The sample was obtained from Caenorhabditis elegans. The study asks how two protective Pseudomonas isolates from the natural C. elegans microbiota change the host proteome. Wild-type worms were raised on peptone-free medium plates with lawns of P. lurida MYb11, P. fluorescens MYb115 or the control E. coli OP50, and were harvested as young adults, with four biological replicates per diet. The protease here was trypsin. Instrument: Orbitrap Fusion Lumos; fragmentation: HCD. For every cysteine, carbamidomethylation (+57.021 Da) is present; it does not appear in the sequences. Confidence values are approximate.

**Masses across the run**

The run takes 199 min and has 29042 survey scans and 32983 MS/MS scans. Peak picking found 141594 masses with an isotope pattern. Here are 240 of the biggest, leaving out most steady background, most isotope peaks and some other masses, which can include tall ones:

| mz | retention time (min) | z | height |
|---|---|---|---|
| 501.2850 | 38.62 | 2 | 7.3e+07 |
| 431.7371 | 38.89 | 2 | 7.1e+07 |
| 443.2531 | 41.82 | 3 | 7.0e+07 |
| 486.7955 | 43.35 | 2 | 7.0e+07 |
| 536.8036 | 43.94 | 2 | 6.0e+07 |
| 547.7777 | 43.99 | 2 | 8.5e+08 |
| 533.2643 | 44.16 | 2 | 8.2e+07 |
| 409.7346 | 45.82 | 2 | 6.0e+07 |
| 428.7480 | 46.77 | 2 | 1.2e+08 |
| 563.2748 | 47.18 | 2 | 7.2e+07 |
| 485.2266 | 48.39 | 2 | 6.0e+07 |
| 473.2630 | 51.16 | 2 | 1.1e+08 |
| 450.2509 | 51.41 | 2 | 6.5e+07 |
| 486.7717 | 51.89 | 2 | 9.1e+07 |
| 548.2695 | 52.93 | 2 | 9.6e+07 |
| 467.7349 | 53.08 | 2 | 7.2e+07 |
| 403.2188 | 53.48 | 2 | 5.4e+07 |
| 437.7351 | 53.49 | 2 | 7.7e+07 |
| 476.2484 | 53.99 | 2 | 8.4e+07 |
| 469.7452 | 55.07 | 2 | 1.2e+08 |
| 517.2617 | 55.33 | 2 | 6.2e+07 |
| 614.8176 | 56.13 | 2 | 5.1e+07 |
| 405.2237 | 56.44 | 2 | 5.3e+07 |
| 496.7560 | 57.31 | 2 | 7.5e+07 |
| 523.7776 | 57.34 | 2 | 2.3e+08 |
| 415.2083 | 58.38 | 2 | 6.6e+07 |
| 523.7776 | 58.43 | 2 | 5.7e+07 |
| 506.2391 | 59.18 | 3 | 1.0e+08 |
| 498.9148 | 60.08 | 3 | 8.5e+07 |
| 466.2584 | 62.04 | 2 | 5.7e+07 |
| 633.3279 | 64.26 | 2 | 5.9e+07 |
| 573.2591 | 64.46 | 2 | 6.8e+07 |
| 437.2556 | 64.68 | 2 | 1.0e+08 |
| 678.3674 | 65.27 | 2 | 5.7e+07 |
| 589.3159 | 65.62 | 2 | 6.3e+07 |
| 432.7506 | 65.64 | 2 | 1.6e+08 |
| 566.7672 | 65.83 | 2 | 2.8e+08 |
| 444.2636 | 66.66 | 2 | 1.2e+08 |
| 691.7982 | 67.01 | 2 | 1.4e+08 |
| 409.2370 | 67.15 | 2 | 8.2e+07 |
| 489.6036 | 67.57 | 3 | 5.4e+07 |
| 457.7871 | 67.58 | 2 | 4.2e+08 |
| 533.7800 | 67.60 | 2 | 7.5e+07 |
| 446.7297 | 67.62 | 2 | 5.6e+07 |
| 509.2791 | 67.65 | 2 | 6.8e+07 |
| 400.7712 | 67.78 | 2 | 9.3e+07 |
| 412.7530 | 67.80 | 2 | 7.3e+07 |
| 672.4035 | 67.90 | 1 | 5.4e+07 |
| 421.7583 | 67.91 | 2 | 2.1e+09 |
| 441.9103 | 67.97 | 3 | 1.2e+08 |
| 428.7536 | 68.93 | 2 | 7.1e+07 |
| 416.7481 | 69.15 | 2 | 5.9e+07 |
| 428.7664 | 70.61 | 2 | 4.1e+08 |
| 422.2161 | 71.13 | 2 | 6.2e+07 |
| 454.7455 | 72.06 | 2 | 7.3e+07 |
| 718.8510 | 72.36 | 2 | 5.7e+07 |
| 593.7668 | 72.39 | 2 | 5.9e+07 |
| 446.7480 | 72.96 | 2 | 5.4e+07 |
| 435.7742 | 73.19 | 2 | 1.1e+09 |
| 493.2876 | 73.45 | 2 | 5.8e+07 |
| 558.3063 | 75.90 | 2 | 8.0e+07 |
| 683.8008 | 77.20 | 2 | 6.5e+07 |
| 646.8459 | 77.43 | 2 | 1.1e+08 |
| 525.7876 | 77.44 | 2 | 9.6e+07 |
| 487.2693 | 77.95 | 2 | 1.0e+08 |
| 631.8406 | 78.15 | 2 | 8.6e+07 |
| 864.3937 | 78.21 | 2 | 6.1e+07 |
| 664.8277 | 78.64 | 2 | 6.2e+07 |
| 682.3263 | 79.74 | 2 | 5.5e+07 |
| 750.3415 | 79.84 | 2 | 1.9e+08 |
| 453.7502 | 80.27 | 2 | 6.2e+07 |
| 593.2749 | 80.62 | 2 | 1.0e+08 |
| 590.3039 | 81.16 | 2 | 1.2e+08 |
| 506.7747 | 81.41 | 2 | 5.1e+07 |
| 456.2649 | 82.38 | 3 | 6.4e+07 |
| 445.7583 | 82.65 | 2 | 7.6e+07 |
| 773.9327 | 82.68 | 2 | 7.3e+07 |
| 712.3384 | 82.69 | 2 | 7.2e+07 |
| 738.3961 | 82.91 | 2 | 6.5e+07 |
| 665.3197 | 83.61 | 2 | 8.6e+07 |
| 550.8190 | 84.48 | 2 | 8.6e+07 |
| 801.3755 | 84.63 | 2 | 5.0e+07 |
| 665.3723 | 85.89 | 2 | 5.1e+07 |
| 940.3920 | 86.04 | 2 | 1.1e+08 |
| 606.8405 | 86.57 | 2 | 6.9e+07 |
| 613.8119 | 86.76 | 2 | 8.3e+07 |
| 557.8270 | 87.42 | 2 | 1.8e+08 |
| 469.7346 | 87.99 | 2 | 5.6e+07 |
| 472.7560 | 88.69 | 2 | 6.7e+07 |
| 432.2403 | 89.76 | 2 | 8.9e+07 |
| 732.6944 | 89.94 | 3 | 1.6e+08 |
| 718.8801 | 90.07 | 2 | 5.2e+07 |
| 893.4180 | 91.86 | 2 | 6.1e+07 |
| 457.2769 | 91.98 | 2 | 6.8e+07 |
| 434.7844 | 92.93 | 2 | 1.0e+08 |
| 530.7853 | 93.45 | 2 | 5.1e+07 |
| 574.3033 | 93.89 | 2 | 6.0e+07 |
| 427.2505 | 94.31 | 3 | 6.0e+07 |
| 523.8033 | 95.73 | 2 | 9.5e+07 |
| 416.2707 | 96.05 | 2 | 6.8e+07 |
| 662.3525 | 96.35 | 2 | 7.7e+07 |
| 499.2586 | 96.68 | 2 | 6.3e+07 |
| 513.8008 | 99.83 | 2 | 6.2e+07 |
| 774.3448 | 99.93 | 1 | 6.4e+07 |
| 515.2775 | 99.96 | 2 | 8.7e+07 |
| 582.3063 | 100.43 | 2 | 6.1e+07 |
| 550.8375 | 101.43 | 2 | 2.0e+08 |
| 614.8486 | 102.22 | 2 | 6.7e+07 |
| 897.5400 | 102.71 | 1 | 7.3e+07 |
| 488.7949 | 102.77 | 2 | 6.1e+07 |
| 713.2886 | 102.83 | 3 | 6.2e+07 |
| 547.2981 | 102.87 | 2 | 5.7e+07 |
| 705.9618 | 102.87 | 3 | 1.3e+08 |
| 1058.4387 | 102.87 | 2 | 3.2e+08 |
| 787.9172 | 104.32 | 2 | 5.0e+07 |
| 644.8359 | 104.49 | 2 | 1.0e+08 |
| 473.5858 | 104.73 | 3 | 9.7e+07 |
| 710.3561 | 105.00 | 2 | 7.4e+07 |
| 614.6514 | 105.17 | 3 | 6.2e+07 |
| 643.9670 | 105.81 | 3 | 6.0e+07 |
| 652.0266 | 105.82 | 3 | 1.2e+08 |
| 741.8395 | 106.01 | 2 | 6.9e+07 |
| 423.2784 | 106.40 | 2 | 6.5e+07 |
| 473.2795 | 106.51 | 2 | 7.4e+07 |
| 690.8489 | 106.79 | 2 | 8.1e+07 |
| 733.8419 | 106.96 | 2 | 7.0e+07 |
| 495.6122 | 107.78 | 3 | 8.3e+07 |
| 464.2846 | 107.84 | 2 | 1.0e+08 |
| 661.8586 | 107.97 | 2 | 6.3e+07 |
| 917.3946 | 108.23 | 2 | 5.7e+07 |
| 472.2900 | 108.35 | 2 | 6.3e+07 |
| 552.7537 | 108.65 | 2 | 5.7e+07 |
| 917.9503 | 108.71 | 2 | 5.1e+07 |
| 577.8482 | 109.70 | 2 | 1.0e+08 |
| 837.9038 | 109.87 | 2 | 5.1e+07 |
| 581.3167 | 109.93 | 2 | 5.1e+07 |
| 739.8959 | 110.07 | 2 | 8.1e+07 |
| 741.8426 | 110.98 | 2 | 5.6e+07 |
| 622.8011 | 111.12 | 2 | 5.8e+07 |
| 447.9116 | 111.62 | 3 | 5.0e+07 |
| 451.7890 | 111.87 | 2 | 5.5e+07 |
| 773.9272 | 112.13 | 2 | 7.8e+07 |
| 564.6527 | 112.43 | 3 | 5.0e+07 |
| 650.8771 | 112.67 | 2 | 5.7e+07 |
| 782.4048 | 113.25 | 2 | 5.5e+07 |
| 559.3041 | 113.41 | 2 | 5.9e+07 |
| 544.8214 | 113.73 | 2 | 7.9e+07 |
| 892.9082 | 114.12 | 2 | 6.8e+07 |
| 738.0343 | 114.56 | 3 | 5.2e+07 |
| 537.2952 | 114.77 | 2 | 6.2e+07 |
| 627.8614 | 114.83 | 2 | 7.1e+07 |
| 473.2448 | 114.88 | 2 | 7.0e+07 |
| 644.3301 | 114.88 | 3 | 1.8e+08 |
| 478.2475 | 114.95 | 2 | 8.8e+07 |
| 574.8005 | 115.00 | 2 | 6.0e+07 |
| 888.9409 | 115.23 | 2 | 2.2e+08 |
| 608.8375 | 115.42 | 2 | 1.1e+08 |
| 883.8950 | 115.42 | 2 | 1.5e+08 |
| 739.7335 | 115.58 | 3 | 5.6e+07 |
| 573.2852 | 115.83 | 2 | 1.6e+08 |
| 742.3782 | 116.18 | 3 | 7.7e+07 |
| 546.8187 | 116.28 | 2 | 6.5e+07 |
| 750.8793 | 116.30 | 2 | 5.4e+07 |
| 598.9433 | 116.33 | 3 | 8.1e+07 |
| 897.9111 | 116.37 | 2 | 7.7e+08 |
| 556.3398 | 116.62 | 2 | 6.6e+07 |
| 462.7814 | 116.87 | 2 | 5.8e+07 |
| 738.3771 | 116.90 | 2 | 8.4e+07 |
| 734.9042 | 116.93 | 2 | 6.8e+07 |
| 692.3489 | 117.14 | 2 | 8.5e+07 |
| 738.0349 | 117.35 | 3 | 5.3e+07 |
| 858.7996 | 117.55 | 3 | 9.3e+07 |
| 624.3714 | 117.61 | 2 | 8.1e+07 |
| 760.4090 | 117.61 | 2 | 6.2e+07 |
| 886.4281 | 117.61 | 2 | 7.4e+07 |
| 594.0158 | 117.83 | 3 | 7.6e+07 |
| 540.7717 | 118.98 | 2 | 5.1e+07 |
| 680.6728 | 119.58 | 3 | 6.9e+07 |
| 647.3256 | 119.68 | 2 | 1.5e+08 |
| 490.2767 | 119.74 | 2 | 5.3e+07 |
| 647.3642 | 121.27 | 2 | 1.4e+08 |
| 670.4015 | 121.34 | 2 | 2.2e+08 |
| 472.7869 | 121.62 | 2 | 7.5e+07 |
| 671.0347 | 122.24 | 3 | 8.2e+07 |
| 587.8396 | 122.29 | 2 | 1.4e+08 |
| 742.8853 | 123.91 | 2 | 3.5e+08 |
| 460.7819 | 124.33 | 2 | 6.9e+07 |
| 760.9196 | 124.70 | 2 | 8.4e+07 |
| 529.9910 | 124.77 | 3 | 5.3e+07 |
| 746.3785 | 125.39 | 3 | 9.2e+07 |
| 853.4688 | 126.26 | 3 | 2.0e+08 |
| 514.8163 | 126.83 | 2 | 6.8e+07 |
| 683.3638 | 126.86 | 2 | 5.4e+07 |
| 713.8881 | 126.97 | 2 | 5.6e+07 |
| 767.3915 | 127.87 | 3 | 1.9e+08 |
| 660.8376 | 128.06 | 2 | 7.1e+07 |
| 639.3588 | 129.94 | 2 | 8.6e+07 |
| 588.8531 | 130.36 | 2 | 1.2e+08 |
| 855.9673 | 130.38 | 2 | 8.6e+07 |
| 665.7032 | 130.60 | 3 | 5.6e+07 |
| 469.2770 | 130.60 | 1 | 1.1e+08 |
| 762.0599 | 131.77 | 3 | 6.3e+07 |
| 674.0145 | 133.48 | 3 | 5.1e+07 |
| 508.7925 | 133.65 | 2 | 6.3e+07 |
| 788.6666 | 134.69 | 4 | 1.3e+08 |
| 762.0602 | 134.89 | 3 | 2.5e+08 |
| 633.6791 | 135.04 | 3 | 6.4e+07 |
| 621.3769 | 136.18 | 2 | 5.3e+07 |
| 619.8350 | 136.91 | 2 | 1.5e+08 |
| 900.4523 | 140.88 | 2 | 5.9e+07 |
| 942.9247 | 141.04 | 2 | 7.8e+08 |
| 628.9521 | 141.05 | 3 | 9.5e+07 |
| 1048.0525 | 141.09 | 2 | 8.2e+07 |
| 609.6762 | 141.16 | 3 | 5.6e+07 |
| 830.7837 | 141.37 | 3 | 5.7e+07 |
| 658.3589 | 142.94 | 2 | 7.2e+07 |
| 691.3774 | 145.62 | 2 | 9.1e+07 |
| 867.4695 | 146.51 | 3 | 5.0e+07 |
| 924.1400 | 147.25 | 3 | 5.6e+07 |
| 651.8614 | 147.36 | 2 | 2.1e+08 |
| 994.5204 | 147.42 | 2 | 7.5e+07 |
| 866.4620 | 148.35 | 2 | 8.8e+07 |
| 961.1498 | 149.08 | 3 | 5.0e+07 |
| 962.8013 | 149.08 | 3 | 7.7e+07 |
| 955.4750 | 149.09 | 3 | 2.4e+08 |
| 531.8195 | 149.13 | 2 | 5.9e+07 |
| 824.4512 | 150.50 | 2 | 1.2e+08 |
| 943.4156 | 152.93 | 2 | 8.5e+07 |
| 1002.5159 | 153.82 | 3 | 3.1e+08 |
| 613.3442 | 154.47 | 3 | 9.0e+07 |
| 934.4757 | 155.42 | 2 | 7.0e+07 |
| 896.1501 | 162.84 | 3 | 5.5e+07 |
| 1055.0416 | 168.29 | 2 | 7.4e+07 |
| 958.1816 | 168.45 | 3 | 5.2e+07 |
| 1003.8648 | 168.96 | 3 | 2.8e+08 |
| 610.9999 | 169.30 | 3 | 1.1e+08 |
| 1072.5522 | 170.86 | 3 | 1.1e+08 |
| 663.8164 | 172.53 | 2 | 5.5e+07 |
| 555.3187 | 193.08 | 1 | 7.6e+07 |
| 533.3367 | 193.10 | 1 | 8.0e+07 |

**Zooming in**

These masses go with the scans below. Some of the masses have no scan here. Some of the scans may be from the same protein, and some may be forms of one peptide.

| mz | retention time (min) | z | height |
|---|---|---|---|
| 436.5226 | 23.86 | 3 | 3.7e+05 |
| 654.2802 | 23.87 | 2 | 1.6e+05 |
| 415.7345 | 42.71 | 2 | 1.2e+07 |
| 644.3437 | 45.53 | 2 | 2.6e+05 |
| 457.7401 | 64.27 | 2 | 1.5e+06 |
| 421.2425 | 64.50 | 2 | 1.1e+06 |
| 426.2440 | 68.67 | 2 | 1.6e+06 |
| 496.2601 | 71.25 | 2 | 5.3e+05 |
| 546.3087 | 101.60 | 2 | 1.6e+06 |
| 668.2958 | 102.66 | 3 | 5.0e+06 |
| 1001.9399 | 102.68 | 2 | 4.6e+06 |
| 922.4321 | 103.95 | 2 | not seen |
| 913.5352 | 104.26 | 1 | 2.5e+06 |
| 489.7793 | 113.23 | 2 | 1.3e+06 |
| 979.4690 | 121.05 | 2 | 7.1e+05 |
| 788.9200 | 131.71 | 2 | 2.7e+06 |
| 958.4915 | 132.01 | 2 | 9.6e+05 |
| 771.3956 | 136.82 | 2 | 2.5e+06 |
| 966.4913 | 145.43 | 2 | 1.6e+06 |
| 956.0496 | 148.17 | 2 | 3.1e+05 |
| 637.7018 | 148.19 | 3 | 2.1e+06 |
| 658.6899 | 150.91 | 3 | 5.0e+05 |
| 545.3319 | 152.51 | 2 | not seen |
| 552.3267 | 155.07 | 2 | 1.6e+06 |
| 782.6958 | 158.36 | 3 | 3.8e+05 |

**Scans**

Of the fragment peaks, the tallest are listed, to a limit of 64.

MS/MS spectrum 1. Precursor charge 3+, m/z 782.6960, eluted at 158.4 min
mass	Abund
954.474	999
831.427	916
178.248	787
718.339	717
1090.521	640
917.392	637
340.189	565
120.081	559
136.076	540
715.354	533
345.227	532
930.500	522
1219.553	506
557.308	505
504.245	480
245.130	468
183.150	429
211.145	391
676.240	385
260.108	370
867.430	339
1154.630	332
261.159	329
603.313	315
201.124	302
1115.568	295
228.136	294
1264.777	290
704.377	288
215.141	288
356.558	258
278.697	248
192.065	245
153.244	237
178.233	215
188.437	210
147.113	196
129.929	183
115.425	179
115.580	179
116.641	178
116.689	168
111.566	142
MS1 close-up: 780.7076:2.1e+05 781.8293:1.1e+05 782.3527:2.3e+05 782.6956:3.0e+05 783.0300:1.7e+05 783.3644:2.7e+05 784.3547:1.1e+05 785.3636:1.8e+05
Candidate peptides:
  VCWDDIGAPLECVLDVENNK [near certain, 99%]
Protein: Peptidase S1 domain-containing protein (try-14, Q9GPA1)
Fragment matches:
* 831.427 = y(7)
* 718.339 = y(6)
* 1090.521 = y(9)
* 917.392 = b(8)
* 340.189 = int(PLE)
* 715.354 = y(12) 2+
* 930.500 = y(8)
* 1219.553 = y(10)
* 504.245 = y(4)
* 676.240 = b(5)
* 260.108 = b(2)
* 261.159 = y(2)
* 603.313 = y(5)
* 147.113 = y(1)

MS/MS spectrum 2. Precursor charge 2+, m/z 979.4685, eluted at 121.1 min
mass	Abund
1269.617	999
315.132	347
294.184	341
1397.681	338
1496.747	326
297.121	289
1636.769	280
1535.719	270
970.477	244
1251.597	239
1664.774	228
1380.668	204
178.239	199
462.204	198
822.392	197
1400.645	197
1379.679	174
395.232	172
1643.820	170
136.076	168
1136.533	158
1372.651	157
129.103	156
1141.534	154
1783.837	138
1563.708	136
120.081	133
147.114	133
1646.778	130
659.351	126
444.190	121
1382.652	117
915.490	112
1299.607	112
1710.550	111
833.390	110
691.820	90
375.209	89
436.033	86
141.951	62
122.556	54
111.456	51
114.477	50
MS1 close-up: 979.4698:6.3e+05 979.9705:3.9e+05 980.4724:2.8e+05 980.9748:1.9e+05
Candidate peptides: no confident match

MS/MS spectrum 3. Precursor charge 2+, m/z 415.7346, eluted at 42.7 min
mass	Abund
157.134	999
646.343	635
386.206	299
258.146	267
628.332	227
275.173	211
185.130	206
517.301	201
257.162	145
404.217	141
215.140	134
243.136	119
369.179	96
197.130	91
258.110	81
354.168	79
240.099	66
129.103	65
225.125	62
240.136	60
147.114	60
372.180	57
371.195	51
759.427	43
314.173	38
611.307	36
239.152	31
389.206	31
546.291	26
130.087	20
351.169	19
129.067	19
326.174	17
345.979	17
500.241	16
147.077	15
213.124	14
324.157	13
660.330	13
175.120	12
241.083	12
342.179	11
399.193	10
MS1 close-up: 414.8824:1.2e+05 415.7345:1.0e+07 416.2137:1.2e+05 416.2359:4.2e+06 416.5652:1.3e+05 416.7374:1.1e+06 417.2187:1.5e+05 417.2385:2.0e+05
Candidate peptides:
  AIEIEQK [near certain, 99%]
Protein: Vitellogenin-4 (vit-4, P18947)
Fragment matches:
* 157.134 = a(2)
* 646.343 = y(5)
* 386.206 = y(3)-H2O
* 258.146 = y(2)-NH3
* 628.332 = y(5)-H2O
* 275.173 = y(2)
* 185.130 = b(2)
* 517.301 = y(4)
* 257.162 = y(2)-H2O
* 404.217 = y(3)
* 215.140 = int(IE-CO)
* 243.136 = int(IE)
* 258.110 = int(EQ)
* 354.168 = int(EIE-H2O)
* 240.099 = int(EQ-H2O)
* 129.103 = y(1)-H2O
* 225.125 = int(IE-H2O)
* 147.114 = y(1)
* 372.180 = int(EIE)
* 371.195 = int(IEQ)
* 759.427 = y(6)
* 314.173 = b(3)
* 130.087 = y(1)-NH3
* 500.241 = int(EIEQ)

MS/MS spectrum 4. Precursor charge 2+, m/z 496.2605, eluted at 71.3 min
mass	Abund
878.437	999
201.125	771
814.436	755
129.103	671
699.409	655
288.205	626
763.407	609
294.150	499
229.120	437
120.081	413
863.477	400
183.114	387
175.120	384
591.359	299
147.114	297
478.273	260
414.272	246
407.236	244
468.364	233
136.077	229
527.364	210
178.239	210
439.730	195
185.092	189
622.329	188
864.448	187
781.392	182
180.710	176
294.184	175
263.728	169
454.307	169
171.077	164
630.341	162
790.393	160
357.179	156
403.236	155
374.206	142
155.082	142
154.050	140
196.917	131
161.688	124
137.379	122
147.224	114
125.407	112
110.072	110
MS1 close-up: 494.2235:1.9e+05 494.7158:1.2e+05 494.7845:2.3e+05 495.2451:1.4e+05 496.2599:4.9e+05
Candidate peptides:
  IDGDLALM[Oxidation]K [near certain, 99%]
Protein: Peptidase S1 domain-containing protein (try-14, Q9GPA1)
Fragment matches:
* 878.437 = y(8)
* 201.125 = a(2)
* 814.436 = y(8)-CH4SO
* 129.103 = y(1)-H2O
* 699.409 = y(7)-CH4SO
* 763.407 = y(7)
* 294.150 = y(2)
* 229.120 = b(2)
* 591.359 = y(5)
* 147.114 = y(1)
* 478.273 = y(4)
* 414.272 = y(4)-CH4SO
* 407.236 = y(3)
* 357.179 = int(GDLA)

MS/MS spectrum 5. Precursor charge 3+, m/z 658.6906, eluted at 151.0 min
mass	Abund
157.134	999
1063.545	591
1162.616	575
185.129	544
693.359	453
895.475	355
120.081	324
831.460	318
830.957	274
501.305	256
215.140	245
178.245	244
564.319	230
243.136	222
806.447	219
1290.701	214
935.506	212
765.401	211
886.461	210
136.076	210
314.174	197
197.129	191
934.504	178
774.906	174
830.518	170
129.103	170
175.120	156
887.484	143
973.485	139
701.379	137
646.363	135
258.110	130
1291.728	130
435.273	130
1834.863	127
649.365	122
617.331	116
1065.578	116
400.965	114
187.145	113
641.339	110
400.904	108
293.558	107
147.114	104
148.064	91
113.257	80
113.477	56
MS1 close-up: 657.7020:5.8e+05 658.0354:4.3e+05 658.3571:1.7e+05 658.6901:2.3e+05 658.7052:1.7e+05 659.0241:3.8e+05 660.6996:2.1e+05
Against scan 3, this peptide measures about 1143.60 Da heavier. Recurring here: scan 3's b(2) and b(3). Shifted by that mass: scan 3's y(1) to 1290.701 (y(10) here).
Candidate peptides:
  AIEIEQKVEQLEEIFR [near certain, 99%]
Protein: Vitellogenin-4 (vit-4, P18947)
Fragment matches:
* 157.134 = a(2)
* 1063.545 = y(8)
* 1162.616 = y(9)
* 185.129 = b(2)
* 693.359 = y(5)
* 895.475 = y(14) 2+
* 120.081 = F immonium
* 831.460 = y(13) 2+ isotope
* 830.957 = y(13) 2+
* 215.140 = int(IE-CO)
* 564.319 = y(4)
* 243.136 = int(IE)
* 806.447 = y(6)
* 1290.701 = y(10)
* 935.506 = y(7) isotope
* 765.401 = y(12)-H2O 2+
* 886.461 = y(14)-H2O 2+
* 314.174 = b(3)
* 934.504 = y(7)
* 175.120 = y(1)
* 701.379 = y(11)-NH3 2+
* 258.110 = int(EQ)
* 435.273 = y(3)

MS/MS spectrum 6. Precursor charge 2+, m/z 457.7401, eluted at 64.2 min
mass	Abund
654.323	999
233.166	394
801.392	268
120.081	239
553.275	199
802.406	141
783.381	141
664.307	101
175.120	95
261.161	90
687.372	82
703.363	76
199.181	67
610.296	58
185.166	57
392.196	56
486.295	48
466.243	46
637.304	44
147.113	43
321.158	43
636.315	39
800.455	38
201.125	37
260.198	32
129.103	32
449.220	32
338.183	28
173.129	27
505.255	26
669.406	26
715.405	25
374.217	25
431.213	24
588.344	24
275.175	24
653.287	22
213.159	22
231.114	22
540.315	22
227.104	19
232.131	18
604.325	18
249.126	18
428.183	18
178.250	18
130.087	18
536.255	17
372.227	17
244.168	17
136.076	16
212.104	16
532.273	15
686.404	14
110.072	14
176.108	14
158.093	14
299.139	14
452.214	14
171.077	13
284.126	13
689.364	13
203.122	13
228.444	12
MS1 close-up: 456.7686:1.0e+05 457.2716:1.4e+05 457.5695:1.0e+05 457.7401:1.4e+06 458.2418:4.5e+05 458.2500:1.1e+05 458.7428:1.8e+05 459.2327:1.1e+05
Candidate peptides:
  LFTSQYR [near certain, 99%]
Protein: Tyramine beta-hydroxylase (tbh-1, Q9XTQ6)
Fragment matches:
* 654.323 = y(5)
* 233.166 = a(2)
* 801.392 = y(6)
* 120.081 = F immonium
* 553.275 = y(4)
* 783.381 = y(6)-H2O
* 175.120 = y(1)
* 261.161 = b(2)
* 392.196 = y(6)-H2O 2+
* 466.243 = y(3)
* 321.158 = y(2)-NH3
* 636.315 = y(5)-H2O
* 338.183 = y(2)
* 231.114 = int(FT-H2O)
* 249.126 = int(FT)
* 136.076 = Y immonium
* 158.093 = y(1)-NH3

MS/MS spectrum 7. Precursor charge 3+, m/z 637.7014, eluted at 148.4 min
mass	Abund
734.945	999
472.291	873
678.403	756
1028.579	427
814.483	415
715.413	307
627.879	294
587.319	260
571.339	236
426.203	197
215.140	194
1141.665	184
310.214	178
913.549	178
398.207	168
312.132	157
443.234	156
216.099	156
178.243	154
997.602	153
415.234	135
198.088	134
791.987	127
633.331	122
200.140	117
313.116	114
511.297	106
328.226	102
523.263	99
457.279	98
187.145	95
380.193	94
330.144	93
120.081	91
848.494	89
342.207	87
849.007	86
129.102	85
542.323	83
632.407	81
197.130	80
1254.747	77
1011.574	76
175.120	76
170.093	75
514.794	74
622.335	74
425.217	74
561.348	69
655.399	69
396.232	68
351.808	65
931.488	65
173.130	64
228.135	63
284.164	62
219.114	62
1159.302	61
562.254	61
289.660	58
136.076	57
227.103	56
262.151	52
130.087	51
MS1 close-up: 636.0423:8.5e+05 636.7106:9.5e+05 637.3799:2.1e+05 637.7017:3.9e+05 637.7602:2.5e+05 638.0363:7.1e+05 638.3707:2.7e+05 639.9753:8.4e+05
Candidate peptides:
  GGTNIITLLDVVKDPISR [near certain, 99%]
Protein: Casein kinase II subunit alpha (kin-3, P18334)
Fragment matches:
* 734.945 = y(13) 2+
* 472.291 = y(4)
* 678.403 = y(12) 2+
* 1028.579 = y(9)
* 814.483 = y(7)
* 715.413 = y(6)
* 627.879 = y(11) 2+
* 587.319 = y(5)
* 571.339 = y(10) 2+
* 426.203 = b(5)-NH3
* 215.140 = int(IT)
* 1141.665 = y(10)
* 310.214 = int(IIT-H2O)
* 913.549 = y(8)
* 312.132 = b(4)-H2O
* 216.099 = b(3)
* 198.088 = b(3)-H2O
* 313.116 = b(4)-NH3
* 328.226 = int(IIT)
* 457.279 = y(8) 2+
* 187.145 = int(IT-CO)
* 330.144 = b(4)
* 342.207 = int(LLD)
* 197.130 = int(IT-H2O)
* 1254.747 = y(11)
* 175.120 = y(1)
* 514.794 = y(9) 2+
* 425.217 = b(5)-H2O
* 228.135 = y(4)-NH3 2+
* 262.151 = y(2)

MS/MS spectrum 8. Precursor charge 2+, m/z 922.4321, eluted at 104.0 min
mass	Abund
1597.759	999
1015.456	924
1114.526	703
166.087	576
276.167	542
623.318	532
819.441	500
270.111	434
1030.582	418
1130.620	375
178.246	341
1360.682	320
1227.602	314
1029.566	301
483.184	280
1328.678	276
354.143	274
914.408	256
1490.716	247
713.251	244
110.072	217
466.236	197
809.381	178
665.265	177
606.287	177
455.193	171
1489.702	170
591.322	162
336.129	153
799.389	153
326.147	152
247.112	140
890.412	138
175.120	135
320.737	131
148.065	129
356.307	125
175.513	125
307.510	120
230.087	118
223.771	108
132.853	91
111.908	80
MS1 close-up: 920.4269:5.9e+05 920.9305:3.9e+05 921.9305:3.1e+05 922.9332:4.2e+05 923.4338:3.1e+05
Candidate peptides:
  VM[Oxidation]PGDTLVTTCVYDTR [near certain, 99%]
Protein: Tyramine beta-hydroxylase (tbh-1, Q9XTQ6)
Fragment matches:
* 1597.759 = y(14)
* 1015.456 = y(8)
* 1114.526 = y(9)
* 276.167 = y(2)
* 270.111 = int(PGD)
* 1227.602 = y(10)
* 914.408 = y(7)
* 799.389 = y(14) 2+
* 247.112 = b(2)
* 175.120 = y(1)

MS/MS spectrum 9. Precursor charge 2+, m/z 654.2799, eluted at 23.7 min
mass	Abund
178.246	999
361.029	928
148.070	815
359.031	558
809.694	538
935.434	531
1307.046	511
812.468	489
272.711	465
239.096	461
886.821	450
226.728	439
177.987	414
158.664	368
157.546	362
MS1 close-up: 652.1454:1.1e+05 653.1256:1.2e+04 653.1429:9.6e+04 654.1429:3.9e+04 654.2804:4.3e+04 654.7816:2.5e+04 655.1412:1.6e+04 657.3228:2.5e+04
Candidate peptides:
  NEECEVEKDR [toss-up, 60%]
  other [toss-up, 40%]
Protein: Vitellogenin-4 (vit-4, P18947), if the peptide is right
Fragment matches:
* 935.434 = y(7)

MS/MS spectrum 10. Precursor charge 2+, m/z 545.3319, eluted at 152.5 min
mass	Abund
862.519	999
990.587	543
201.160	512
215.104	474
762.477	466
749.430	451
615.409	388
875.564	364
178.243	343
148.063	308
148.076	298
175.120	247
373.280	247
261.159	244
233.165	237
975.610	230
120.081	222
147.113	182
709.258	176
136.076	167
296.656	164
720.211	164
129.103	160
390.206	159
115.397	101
Candidate peptides:
  VDLFLEILK [near certain, 99%]
Protein: a variant or close relative of Cytochrome P450 (cyp-25a1, Q27477)
Fragment matches:
* 990.587 = y(8)
* 215.104 = b(2)
* 762.477 = y(6)
* 615.409 = y(5)
* 875.564 = y(7)
* 373.280 = y(3)
* 120.081 = F immonium
* 147.113 = y(1)
* 129.103 = y(1)-H2O
* 390.206 = int(FLE)

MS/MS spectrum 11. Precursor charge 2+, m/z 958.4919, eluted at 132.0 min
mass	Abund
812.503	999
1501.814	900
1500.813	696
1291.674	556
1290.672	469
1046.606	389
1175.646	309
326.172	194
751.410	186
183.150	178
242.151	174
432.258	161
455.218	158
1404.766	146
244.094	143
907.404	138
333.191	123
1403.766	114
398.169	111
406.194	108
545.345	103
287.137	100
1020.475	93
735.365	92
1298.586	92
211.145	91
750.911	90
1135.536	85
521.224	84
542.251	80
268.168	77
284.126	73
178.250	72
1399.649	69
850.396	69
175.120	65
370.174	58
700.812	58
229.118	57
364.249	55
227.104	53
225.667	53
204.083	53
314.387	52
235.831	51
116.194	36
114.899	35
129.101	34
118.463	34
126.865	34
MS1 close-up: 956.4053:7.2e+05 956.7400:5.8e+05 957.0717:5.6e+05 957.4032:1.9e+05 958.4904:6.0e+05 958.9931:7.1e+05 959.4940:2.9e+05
Candidate peptides:
  TAGGEPLDESFPAVIVASR [near certain, 99%]
Protein: dolichyl-phosphate beta-glucosyltransferase (algn-5, Q8WSL9)
Fragment matches:
* 812.503 = y(8)
* 1501.814 = y(14) isotope
* 1500.813 = y(14)
* 1291.674 = y(12) isotope
* 1290.672 = y(12)
* 1046.606 = y(10)
* 1175.646 = y(11)
* 326.172 = int(PLD)
* 183.150 = int(PL-CO)
* 432.258 = y(4)
* 455.218 = int(EPLD)
* 1404.766 = y(13) isotope
* 244.094 = int(GGE)
* 333.191 = y(3)
* 1403.766 = y(13)
* 398.169 = b(5)-H2O
* 545.345 = y(5)
* 287.137 = b(4)
* 211.145 = int(PL)
* 750.911 = y(14) 2+
* 542.251 = int(PLDES)
* 268.168 = int(PAV)
* 284.126 = int(GEP)
* 175.120 = y(1)
* 229.118 = int(LD)
* 227.104 = int(EP)

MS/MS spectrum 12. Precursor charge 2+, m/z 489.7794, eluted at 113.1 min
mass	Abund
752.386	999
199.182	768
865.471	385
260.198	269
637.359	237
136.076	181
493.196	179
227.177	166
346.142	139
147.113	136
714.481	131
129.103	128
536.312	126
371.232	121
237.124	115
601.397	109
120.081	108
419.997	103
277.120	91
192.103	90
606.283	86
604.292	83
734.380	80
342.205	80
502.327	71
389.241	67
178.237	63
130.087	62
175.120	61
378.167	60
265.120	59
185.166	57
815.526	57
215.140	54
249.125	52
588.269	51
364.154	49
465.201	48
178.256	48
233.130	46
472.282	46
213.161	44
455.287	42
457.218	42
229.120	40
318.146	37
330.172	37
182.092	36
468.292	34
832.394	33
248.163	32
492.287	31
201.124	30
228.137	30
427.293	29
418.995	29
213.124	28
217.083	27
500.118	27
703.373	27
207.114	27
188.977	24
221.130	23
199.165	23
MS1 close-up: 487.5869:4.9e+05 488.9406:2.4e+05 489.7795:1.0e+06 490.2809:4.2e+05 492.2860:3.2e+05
Candidate peptides:
  LLDTFELK [near certain, 99%]
Protein: Cytochrome P450 (cyp-25a1, Q27477)
Fragment matches:
* 752.386 = y(6)
* 199.182 = a(2)
* 865.471 = y(7)
* 260.198 = y(2)
* 637.359 = y(5)
* 493.196 = int(DTFE)
* 227.177 = b(2)
* 346.142 = int(DTF-H2O)
* 147.113 = y(1)
* 129.103 = y(1)-H2O
* 536.312 = y(4)
* 371.232 = y(3)-H2O
* 120.081 = F immonium
* 277.120 = int(FE)
* 734.380 = y(6)-H2O
* 342.205 = b(3)
* 389.241 = y(3)
* 130.087 = y(1)-NH3
* 378.167 = int(TFE)
* 249.125 = int(TF)
* 364.154 = int(DTF)
* 229.120 = int(LD)
* 201.124 = int(LD-CO)
* 217.083 = int(DT)
* 221.130 = int(TF-CO)

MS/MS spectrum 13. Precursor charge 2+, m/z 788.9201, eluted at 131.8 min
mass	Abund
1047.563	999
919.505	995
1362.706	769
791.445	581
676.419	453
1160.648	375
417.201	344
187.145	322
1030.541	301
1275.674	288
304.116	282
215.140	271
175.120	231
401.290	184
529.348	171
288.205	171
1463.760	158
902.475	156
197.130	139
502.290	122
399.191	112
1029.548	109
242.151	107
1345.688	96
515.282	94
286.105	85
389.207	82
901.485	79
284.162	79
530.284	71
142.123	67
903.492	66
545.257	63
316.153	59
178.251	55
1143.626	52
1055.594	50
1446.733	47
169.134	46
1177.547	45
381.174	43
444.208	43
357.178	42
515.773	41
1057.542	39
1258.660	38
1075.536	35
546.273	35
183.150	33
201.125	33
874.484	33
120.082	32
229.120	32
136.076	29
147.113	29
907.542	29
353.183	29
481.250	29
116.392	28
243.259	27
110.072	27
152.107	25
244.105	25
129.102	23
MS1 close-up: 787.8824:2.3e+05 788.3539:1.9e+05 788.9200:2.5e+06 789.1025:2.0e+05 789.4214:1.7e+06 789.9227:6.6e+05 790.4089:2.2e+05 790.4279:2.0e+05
Candidate peptides:
  ITSDLQQDFQLLR [near certain, 99%]
Protein: Tyramine beta-hydroxylase (tbh-1, Q9XTQ6)
Fragment matches:
* 1047.563 = y(8)
* 919.505 = y(7)
* 1362.706 = y(11)
* 791.445 = y(6)
* 676.419 = y(5)
* 1160.648 = y(9)
* 417.201 = b(4)
* 187.145 = a(2)
* 1030.541 = y(8)-NH3
* 1275.674 = y(10)
* 304.116 = int(TSD)
* 215.140 = b(2)
* 175.120 = y(1)
* 401.290 = y(3)
* 529.348 = y(4)
* 288.205 = y(2)
* 1463.760 = y(12)
* 902.475 = y(7)-NH3
* 197.130 = b(2)-H2O
* 502.290 = a(5)
* 399.191 = b(4)-H2O
* 1029.548 = y(8)-H2O
* 242.151 = int(LQ)
* 1345.688 = y(11)-NH3
* 515.282 = y(8)-H2O 2+
* 286.105 = int(TSD-H2O)
* 389.207 = a(4)
* 284.162 = b(3)-H2O
* 530.284 = b(5)
* 316.153 = int(SDL)
* 1143.626 = y(9)-NH3
* 1446.733 = y(12)-NH3
* 357.178 = int(DLQ)
* 515.773 = y(8)-NH3 2+
* 1258.660 = y(10)-NH3
* 201.125 = int(DL-CO)
* 120.082 = F immonium
* 229.120 = int(DL)

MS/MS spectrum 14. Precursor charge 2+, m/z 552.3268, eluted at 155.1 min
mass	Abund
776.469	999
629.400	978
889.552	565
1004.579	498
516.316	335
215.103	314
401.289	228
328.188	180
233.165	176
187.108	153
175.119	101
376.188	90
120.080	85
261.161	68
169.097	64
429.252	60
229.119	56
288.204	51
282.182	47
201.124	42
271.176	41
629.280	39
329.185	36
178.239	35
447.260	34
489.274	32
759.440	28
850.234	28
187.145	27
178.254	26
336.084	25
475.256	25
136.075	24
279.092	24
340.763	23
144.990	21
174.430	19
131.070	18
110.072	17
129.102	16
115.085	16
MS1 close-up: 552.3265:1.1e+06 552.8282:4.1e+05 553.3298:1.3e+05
Candidate peptides:
  VDLFLDILR [near certain, 99%]
Protein: Cytochrome P450 (cyp-25a1, Q27477)
Fragment matches:
* 776.469 = y(6)
* 629.400 = y(5)
* 889.552 = y(7)
* 1004.579 = y(8)
* 516.316 = y(4)
* 215.103 = b(2)
* 401.289 = y(3)
* 328.188 = b(3)
* 233.165 = int(LF-CO)
* 187.108 = a(2)
* 175.119 = y(1)
* 376.188 = int(DLF)
* 120.080 = F immonium
* 261.161 = int(LF)
* 229.119 = int(DL)
* 288.204 = y(2)
* 201.124 = int(DL-CO)
* 271.176 = y(2)-NH3
* 447.260 = a(4)
* 489.274 = int(DLFL)
* 759.440 = y(6)-NH3
* 475.256 = b(4)

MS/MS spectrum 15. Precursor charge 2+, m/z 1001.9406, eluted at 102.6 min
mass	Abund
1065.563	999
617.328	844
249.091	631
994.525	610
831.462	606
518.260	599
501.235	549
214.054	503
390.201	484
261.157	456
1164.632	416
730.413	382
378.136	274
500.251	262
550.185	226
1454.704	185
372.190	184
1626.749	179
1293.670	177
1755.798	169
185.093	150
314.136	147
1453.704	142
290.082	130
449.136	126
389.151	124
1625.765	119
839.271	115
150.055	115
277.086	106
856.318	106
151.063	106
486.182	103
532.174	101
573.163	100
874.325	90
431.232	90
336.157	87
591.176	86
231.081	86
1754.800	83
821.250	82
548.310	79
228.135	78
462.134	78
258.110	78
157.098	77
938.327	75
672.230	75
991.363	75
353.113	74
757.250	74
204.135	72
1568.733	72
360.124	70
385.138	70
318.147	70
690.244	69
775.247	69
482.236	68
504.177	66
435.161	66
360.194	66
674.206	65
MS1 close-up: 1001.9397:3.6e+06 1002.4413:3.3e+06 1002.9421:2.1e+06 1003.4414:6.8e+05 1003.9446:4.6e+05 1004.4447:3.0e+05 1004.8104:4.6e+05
Candidate peptides:
  TM[Oxidation]EGDCEVAYTIVQEGGK [near certain, 99%]
Protein: Vitellogenin-4 (vit-4, P18947)
Fragment matches:
* 1065.563 = y(10)
* 617.328 = y(6)
* 249.091 = b(2)
* 994.525 = y(9)
* 831.462 = y(8)
* 518.260 = y(5)
* 501.235 = y(5)-NH3
* 390.201 = y(4)
* 261.157 = y(3)
* 1164.632 = y(11)
* 730.413 = y(7)
* 378.136 = b(3)
* 500.251 = y(5)-H2O
* 550.185 = b(5)
* 1454.704 = y(13) isotope
* 372.190 = y(4)-H2O
* 1293.670 = y(12)
* 1755.798 = y(16) isotope
* 185.093 = b(2)-CH4SO
* 314.136 = b(3)-CH4SO
* 1453.704 = y(13)
* 290.082 = int(CE)
* 449.136 = int(M[Oxidation]EGD)
* 389.151 = int(CEV)
* 1625.765 = y(15)
* 277.086 = int(M[Oxidation]E)
* 486.182 = b(5)-CH4SO
* 532.174 = b(5)-H2O
* 874.325 = b(8)-CH4SO
* 336.157 = int(AYT)
* 231.081 = b(2)-H2O
* 1754.800 = y(16)
* 821.250 = b(7)-H2O
* 228.135 = int(VQ)
* 462.134 = int(EGDC)
* 258.110 = int(QE)
* 938.327 = b(8)
* 991.363 = b(9)-H2O
* 204.135 = y(2)
* 1568.733 = y(14)
* 360.124 = b(3)-H2O
* 318.147 = int(AYT-H2O)
* 504.177 = int(DCEV)
* 435.161 = b(4)

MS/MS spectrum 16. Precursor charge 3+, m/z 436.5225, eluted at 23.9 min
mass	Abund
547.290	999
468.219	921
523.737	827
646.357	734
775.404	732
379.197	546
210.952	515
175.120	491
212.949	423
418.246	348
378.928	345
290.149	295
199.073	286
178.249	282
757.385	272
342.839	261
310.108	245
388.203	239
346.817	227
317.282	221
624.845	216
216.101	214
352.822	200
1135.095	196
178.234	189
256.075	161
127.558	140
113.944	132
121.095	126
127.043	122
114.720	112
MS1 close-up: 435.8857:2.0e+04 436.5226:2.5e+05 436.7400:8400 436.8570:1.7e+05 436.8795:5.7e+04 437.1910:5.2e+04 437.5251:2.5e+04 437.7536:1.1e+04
Candidate peptides:
  NEECEVEKDR [near certain, 99%]
Protein: Vitellogenin-4 (vit-4, P18947)
Fragment matches:
* 547.290 = y(4)
* 468.219 = y(7) 2+
* 523.737 = y(8)-H2O 2+
* 646.357 = y(5)
* 775.404 = y(6)
* 379.197 = y(6)-H2O 2+
* 175.120 = y(1)
* 418.246 = y(3)
* 290.149 = y(2)
* 757.385 = y(6)-H2O
* 388.203 = y(6) 2+
* 216.101 = a(2)

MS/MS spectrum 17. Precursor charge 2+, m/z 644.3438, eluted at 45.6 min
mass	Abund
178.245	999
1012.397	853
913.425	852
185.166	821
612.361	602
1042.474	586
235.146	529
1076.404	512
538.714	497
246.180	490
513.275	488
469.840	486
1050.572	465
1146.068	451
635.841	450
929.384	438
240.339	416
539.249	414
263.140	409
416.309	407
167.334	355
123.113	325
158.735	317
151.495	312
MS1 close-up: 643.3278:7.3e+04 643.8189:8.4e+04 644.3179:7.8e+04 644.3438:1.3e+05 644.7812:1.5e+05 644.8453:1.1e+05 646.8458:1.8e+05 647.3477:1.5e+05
Candidate peptides:
  VYAEVNPSRPR [toss-up, 60%]
  other [toss-up, 40%]
Protein: Casein kinase II subunit alpha (kin-3, P18334), if the peptide is right
Fragment matches:
* 612.361 = y(5)
* 235.146 = a(2)
* 513.275 = y(9) 2+
* 635.841 = p-NH3 2+
* 263.140 = b(2)

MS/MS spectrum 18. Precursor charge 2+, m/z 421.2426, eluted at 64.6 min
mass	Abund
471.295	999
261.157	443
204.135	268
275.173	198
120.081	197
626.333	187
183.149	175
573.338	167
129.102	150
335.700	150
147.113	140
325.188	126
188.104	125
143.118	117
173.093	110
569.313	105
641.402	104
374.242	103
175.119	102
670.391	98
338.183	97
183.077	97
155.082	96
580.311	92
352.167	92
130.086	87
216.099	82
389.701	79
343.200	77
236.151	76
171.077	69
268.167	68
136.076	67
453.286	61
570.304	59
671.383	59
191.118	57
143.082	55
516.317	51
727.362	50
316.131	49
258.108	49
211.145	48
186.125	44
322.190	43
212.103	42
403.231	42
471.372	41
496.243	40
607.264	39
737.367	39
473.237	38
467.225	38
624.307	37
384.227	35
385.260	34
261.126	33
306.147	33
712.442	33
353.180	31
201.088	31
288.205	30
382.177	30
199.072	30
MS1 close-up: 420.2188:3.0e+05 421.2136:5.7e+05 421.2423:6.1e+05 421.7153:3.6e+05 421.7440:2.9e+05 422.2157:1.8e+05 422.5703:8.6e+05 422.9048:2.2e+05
Candidate peptides:
  EAGLPIGGK [near certain, 99%]
Protein: Tyramine beta-hydroxylase (tbh-1, Q9XTQ6)
Fragment matches:
* 471.295 = y(5)
* 261.157 = y(3)
* 204.135 = y(2)
* 129.102 = y(1)-H2O
* 147.113 = y(1)
* 325.188 = int(PIGG)
* 173.093 = a(2)
* 641.402 = y(7)
* 374.242 = y(4)
* 183.077 = b(2)-H2O
* 130.086 = y(1)-NH3
* 236.151 = y(5) 2+
* 268.167 = int(GLP)
* 258.108 = b(3)
* 186.125 = y(2)-H2O
* 712.442 = y(8)
* 353.180 = b(4)-H2O
* 201.088 = b(2)

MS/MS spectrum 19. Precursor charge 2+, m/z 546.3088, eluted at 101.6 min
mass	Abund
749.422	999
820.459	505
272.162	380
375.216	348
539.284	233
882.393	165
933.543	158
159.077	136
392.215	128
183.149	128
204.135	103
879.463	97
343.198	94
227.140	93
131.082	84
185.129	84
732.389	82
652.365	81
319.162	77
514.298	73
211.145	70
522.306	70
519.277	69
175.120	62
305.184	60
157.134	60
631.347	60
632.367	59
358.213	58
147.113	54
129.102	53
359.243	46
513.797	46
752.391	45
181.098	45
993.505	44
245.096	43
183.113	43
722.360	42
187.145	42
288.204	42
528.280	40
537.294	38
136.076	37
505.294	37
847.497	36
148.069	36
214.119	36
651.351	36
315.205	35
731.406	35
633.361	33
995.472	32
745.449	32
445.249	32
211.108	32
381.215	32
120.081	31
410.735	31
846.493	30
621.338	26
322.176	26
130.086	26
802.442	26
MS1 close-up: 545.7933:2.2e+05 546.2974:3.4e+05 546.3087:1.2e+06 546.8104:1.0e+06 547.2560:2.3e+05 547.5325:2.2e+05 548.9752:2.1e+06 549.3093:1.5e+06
Candidate peptides:
  SAIAPIFSTGK [near certain, 99%]
Protein: Cytochrome P450 (cyp-25a1, Q27477)
Fragment matches:
* 749.422 = y(7)
* 820.459 = y(8)
* 272.162 = b(3)
* 375.216 = y(7) 2+
* 539.284 = y(5)
* 933.543 = y(9)
* 159.077 = b(2)
* 392.215 = y(4)
* 183.149 = int(PI-CO)
* 204.135 = y(2)
* 343.198 = b(4)
* 131.082 = a(2)
* 185.129 = int(AI)
* 732.389 = y(7)-NH3
* 652.365 = y(6)
* 211.145 = int(PI)
* 305.184 = y(3)
* 157.134 = int(AI-CO)
* 358.213 = int(PIF)
* 147.113 = y(1)
* 129.102 = y(1)-H2O
* 315.205 = a(4)
* 731.406 = y(7)-H2O
* 445.249 = int(PIFS)
* 120.081 = F immonium
* 410.735 = y(8) 2+
* 130.086 = y(1)-NH3
* 802.442 = y(8)-H2O

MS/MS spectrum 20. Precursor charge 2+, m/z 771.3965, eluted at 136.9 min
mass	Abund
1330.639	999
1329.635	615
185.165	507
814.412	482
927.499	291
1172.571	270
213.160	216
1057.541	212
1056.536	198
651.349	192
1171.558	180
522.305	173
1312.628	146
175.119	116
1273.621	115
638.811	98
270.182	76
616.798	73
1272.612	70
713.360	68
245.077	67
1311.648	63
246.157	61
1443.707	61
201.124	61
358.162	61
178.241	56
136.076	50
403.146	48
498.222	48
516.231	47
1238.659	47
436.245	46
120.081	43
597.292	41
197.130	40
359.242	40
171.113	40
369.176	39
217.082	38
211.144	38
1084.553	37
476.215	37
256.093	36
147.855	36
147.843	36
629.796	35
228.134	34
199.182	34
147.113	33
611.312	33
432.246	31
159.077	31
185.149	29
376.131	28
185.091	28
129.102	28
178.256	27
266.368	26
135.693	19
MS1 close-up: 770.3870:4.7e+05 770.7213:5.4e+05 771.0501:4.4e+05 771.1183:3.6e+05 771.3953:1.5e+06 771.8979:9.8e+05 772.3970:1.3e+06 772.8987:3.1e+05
Candidate peptides:
  VLGTDELYEYIAR [near certain, 99%]
Protein: Casein kinase II subunit alpha (kin-3, P18334)
Fragment matches:
* 1330.639 = y(11) isotope
* 1329.635 = y(11)
* 185.165 = a(2)
* 814.412 = y(6)
* 927.499 = y(7)
* 213.160 = b(2)
* 1057.541 = y(8) isotope
* 1056.536 = y(8)
* 651.349 = y(5)
* 1171.558 = y(9)
* 522.305 = y(4)
* 175.119 = y(1)
* 270.182 = b(3)
* 1272.612 = y(10)
* 245.077 = int(DE)
* 246.157 = y(2)
* 358.162 = int(DEL)
* 136.076 = Y immonium
* 403.146 = int(GTDE)
* 597.292 = b(6)-H2O
* 359.242 = y(3)
* 171.113 = int(LG)
* 217.082 = int(TD)
* 159.077 = int(GT)

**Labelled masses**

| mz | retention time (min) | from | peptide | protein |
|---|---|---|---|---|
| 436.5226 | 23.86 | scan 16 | NEECEVEKDR | vit-4 |
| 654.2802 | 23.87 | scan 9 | NEECEVEKDR (uncertain) | vit-4, if the peptide is right |
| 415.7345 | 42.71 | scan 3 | AIEIEQK | vit-4 |
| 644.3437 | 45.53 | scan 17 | VYAEVNPSRPR (uncertain) | kin-3, if the peptide is right |
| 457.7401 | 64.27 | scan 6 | LFTSQYR | tbh-1 |
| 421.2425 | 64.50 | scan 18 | EAGLPIGGK | tbh-1 |
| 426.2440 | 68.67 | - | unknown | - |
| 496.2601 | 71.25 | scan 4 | IDGDLALM[Oxidation]K | try-14 |
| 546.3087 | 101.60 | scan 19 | SAIAPIFSTGK | cyp-25a1 |
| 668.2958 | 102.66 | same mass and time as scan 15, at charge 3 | TM[Oxidation]EGDCEVAYTIVQEGGK | vit-4 |
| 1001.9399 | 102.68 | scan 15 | TM[Oxidation]EGDCEVAYTIVQEGGK | vit-4 |
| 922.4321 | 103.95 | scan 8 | VM[Oxidation]PGDTLVTTCVYDTR | tbh-1 |
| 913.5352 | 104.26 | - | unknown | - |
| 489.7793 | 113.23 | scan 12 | LLDTFELK | cyp-25a1 |
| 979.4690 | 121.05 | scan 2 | unknown | - |
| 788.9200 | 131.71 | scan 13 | ITSDLQQDFQLLR | tbh-1 |
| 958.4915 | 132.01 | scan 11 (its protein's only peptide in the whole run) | TAGGEPLDESFPAVIVASR | algn-5 (rests on one peptide) |
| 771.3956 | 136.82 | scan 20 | VLGTDELYEYIAR | kin-3 |
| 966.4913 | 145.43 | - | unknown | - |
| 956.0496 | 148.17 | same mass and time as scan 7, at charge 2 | GGTNIITLLDVVKDPISR | kin-3 |
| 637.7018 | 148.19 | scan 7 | GGTNIITLLDVVKDPISR | kin-3 |
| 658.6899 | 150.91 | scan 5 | AIEIEQKVEQLEEIFR | vit-4 |
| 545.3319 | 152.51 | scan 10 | VDLFLEILK | a variant or close relative of cyp-25a1 |
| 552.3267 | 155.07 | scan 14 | VDLFLDILR | cyp-25a1 |
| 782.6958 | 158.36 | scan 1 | VCWDDIGAPLECVLDVENNK | try-14 |

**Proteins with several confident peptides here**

- Scans 1 and 4: 2 peptides of Peptidase S1 domain-containing protein (try-14, Q9GPA1). These scans cover residues 95-103 and 196-215 of its 279 residues.
- Scans 3, 5, 15 and 16: 4 peptides of Vitellogenin-4 (vit-4, P18947). These scans cover residues 177-194, 323-338 and 1471-1480 of its 1603 residues. Scan 9 may belong here too.
- Scans 6, 8, 13 and 18: 4 peptides of Tyramine beta-hydroxylase (tbh-1, Q9XTQ6). These scans cover residues 168-180, 361-369, 466-472 and 502-517 of its 657 residues.
- Scans 7 and 20: 2 peptides of Casein kinase II subunit alpha (kin-3, P18334). These scans cover residues 89-106 and 247-259 of its 360 residues. Scan 17 may belong here too.
- Scans 10, 12, 14 and 19: 4 peptides of Cytochrome P450 (cyp-25a1, Q27477) or of its close relatives.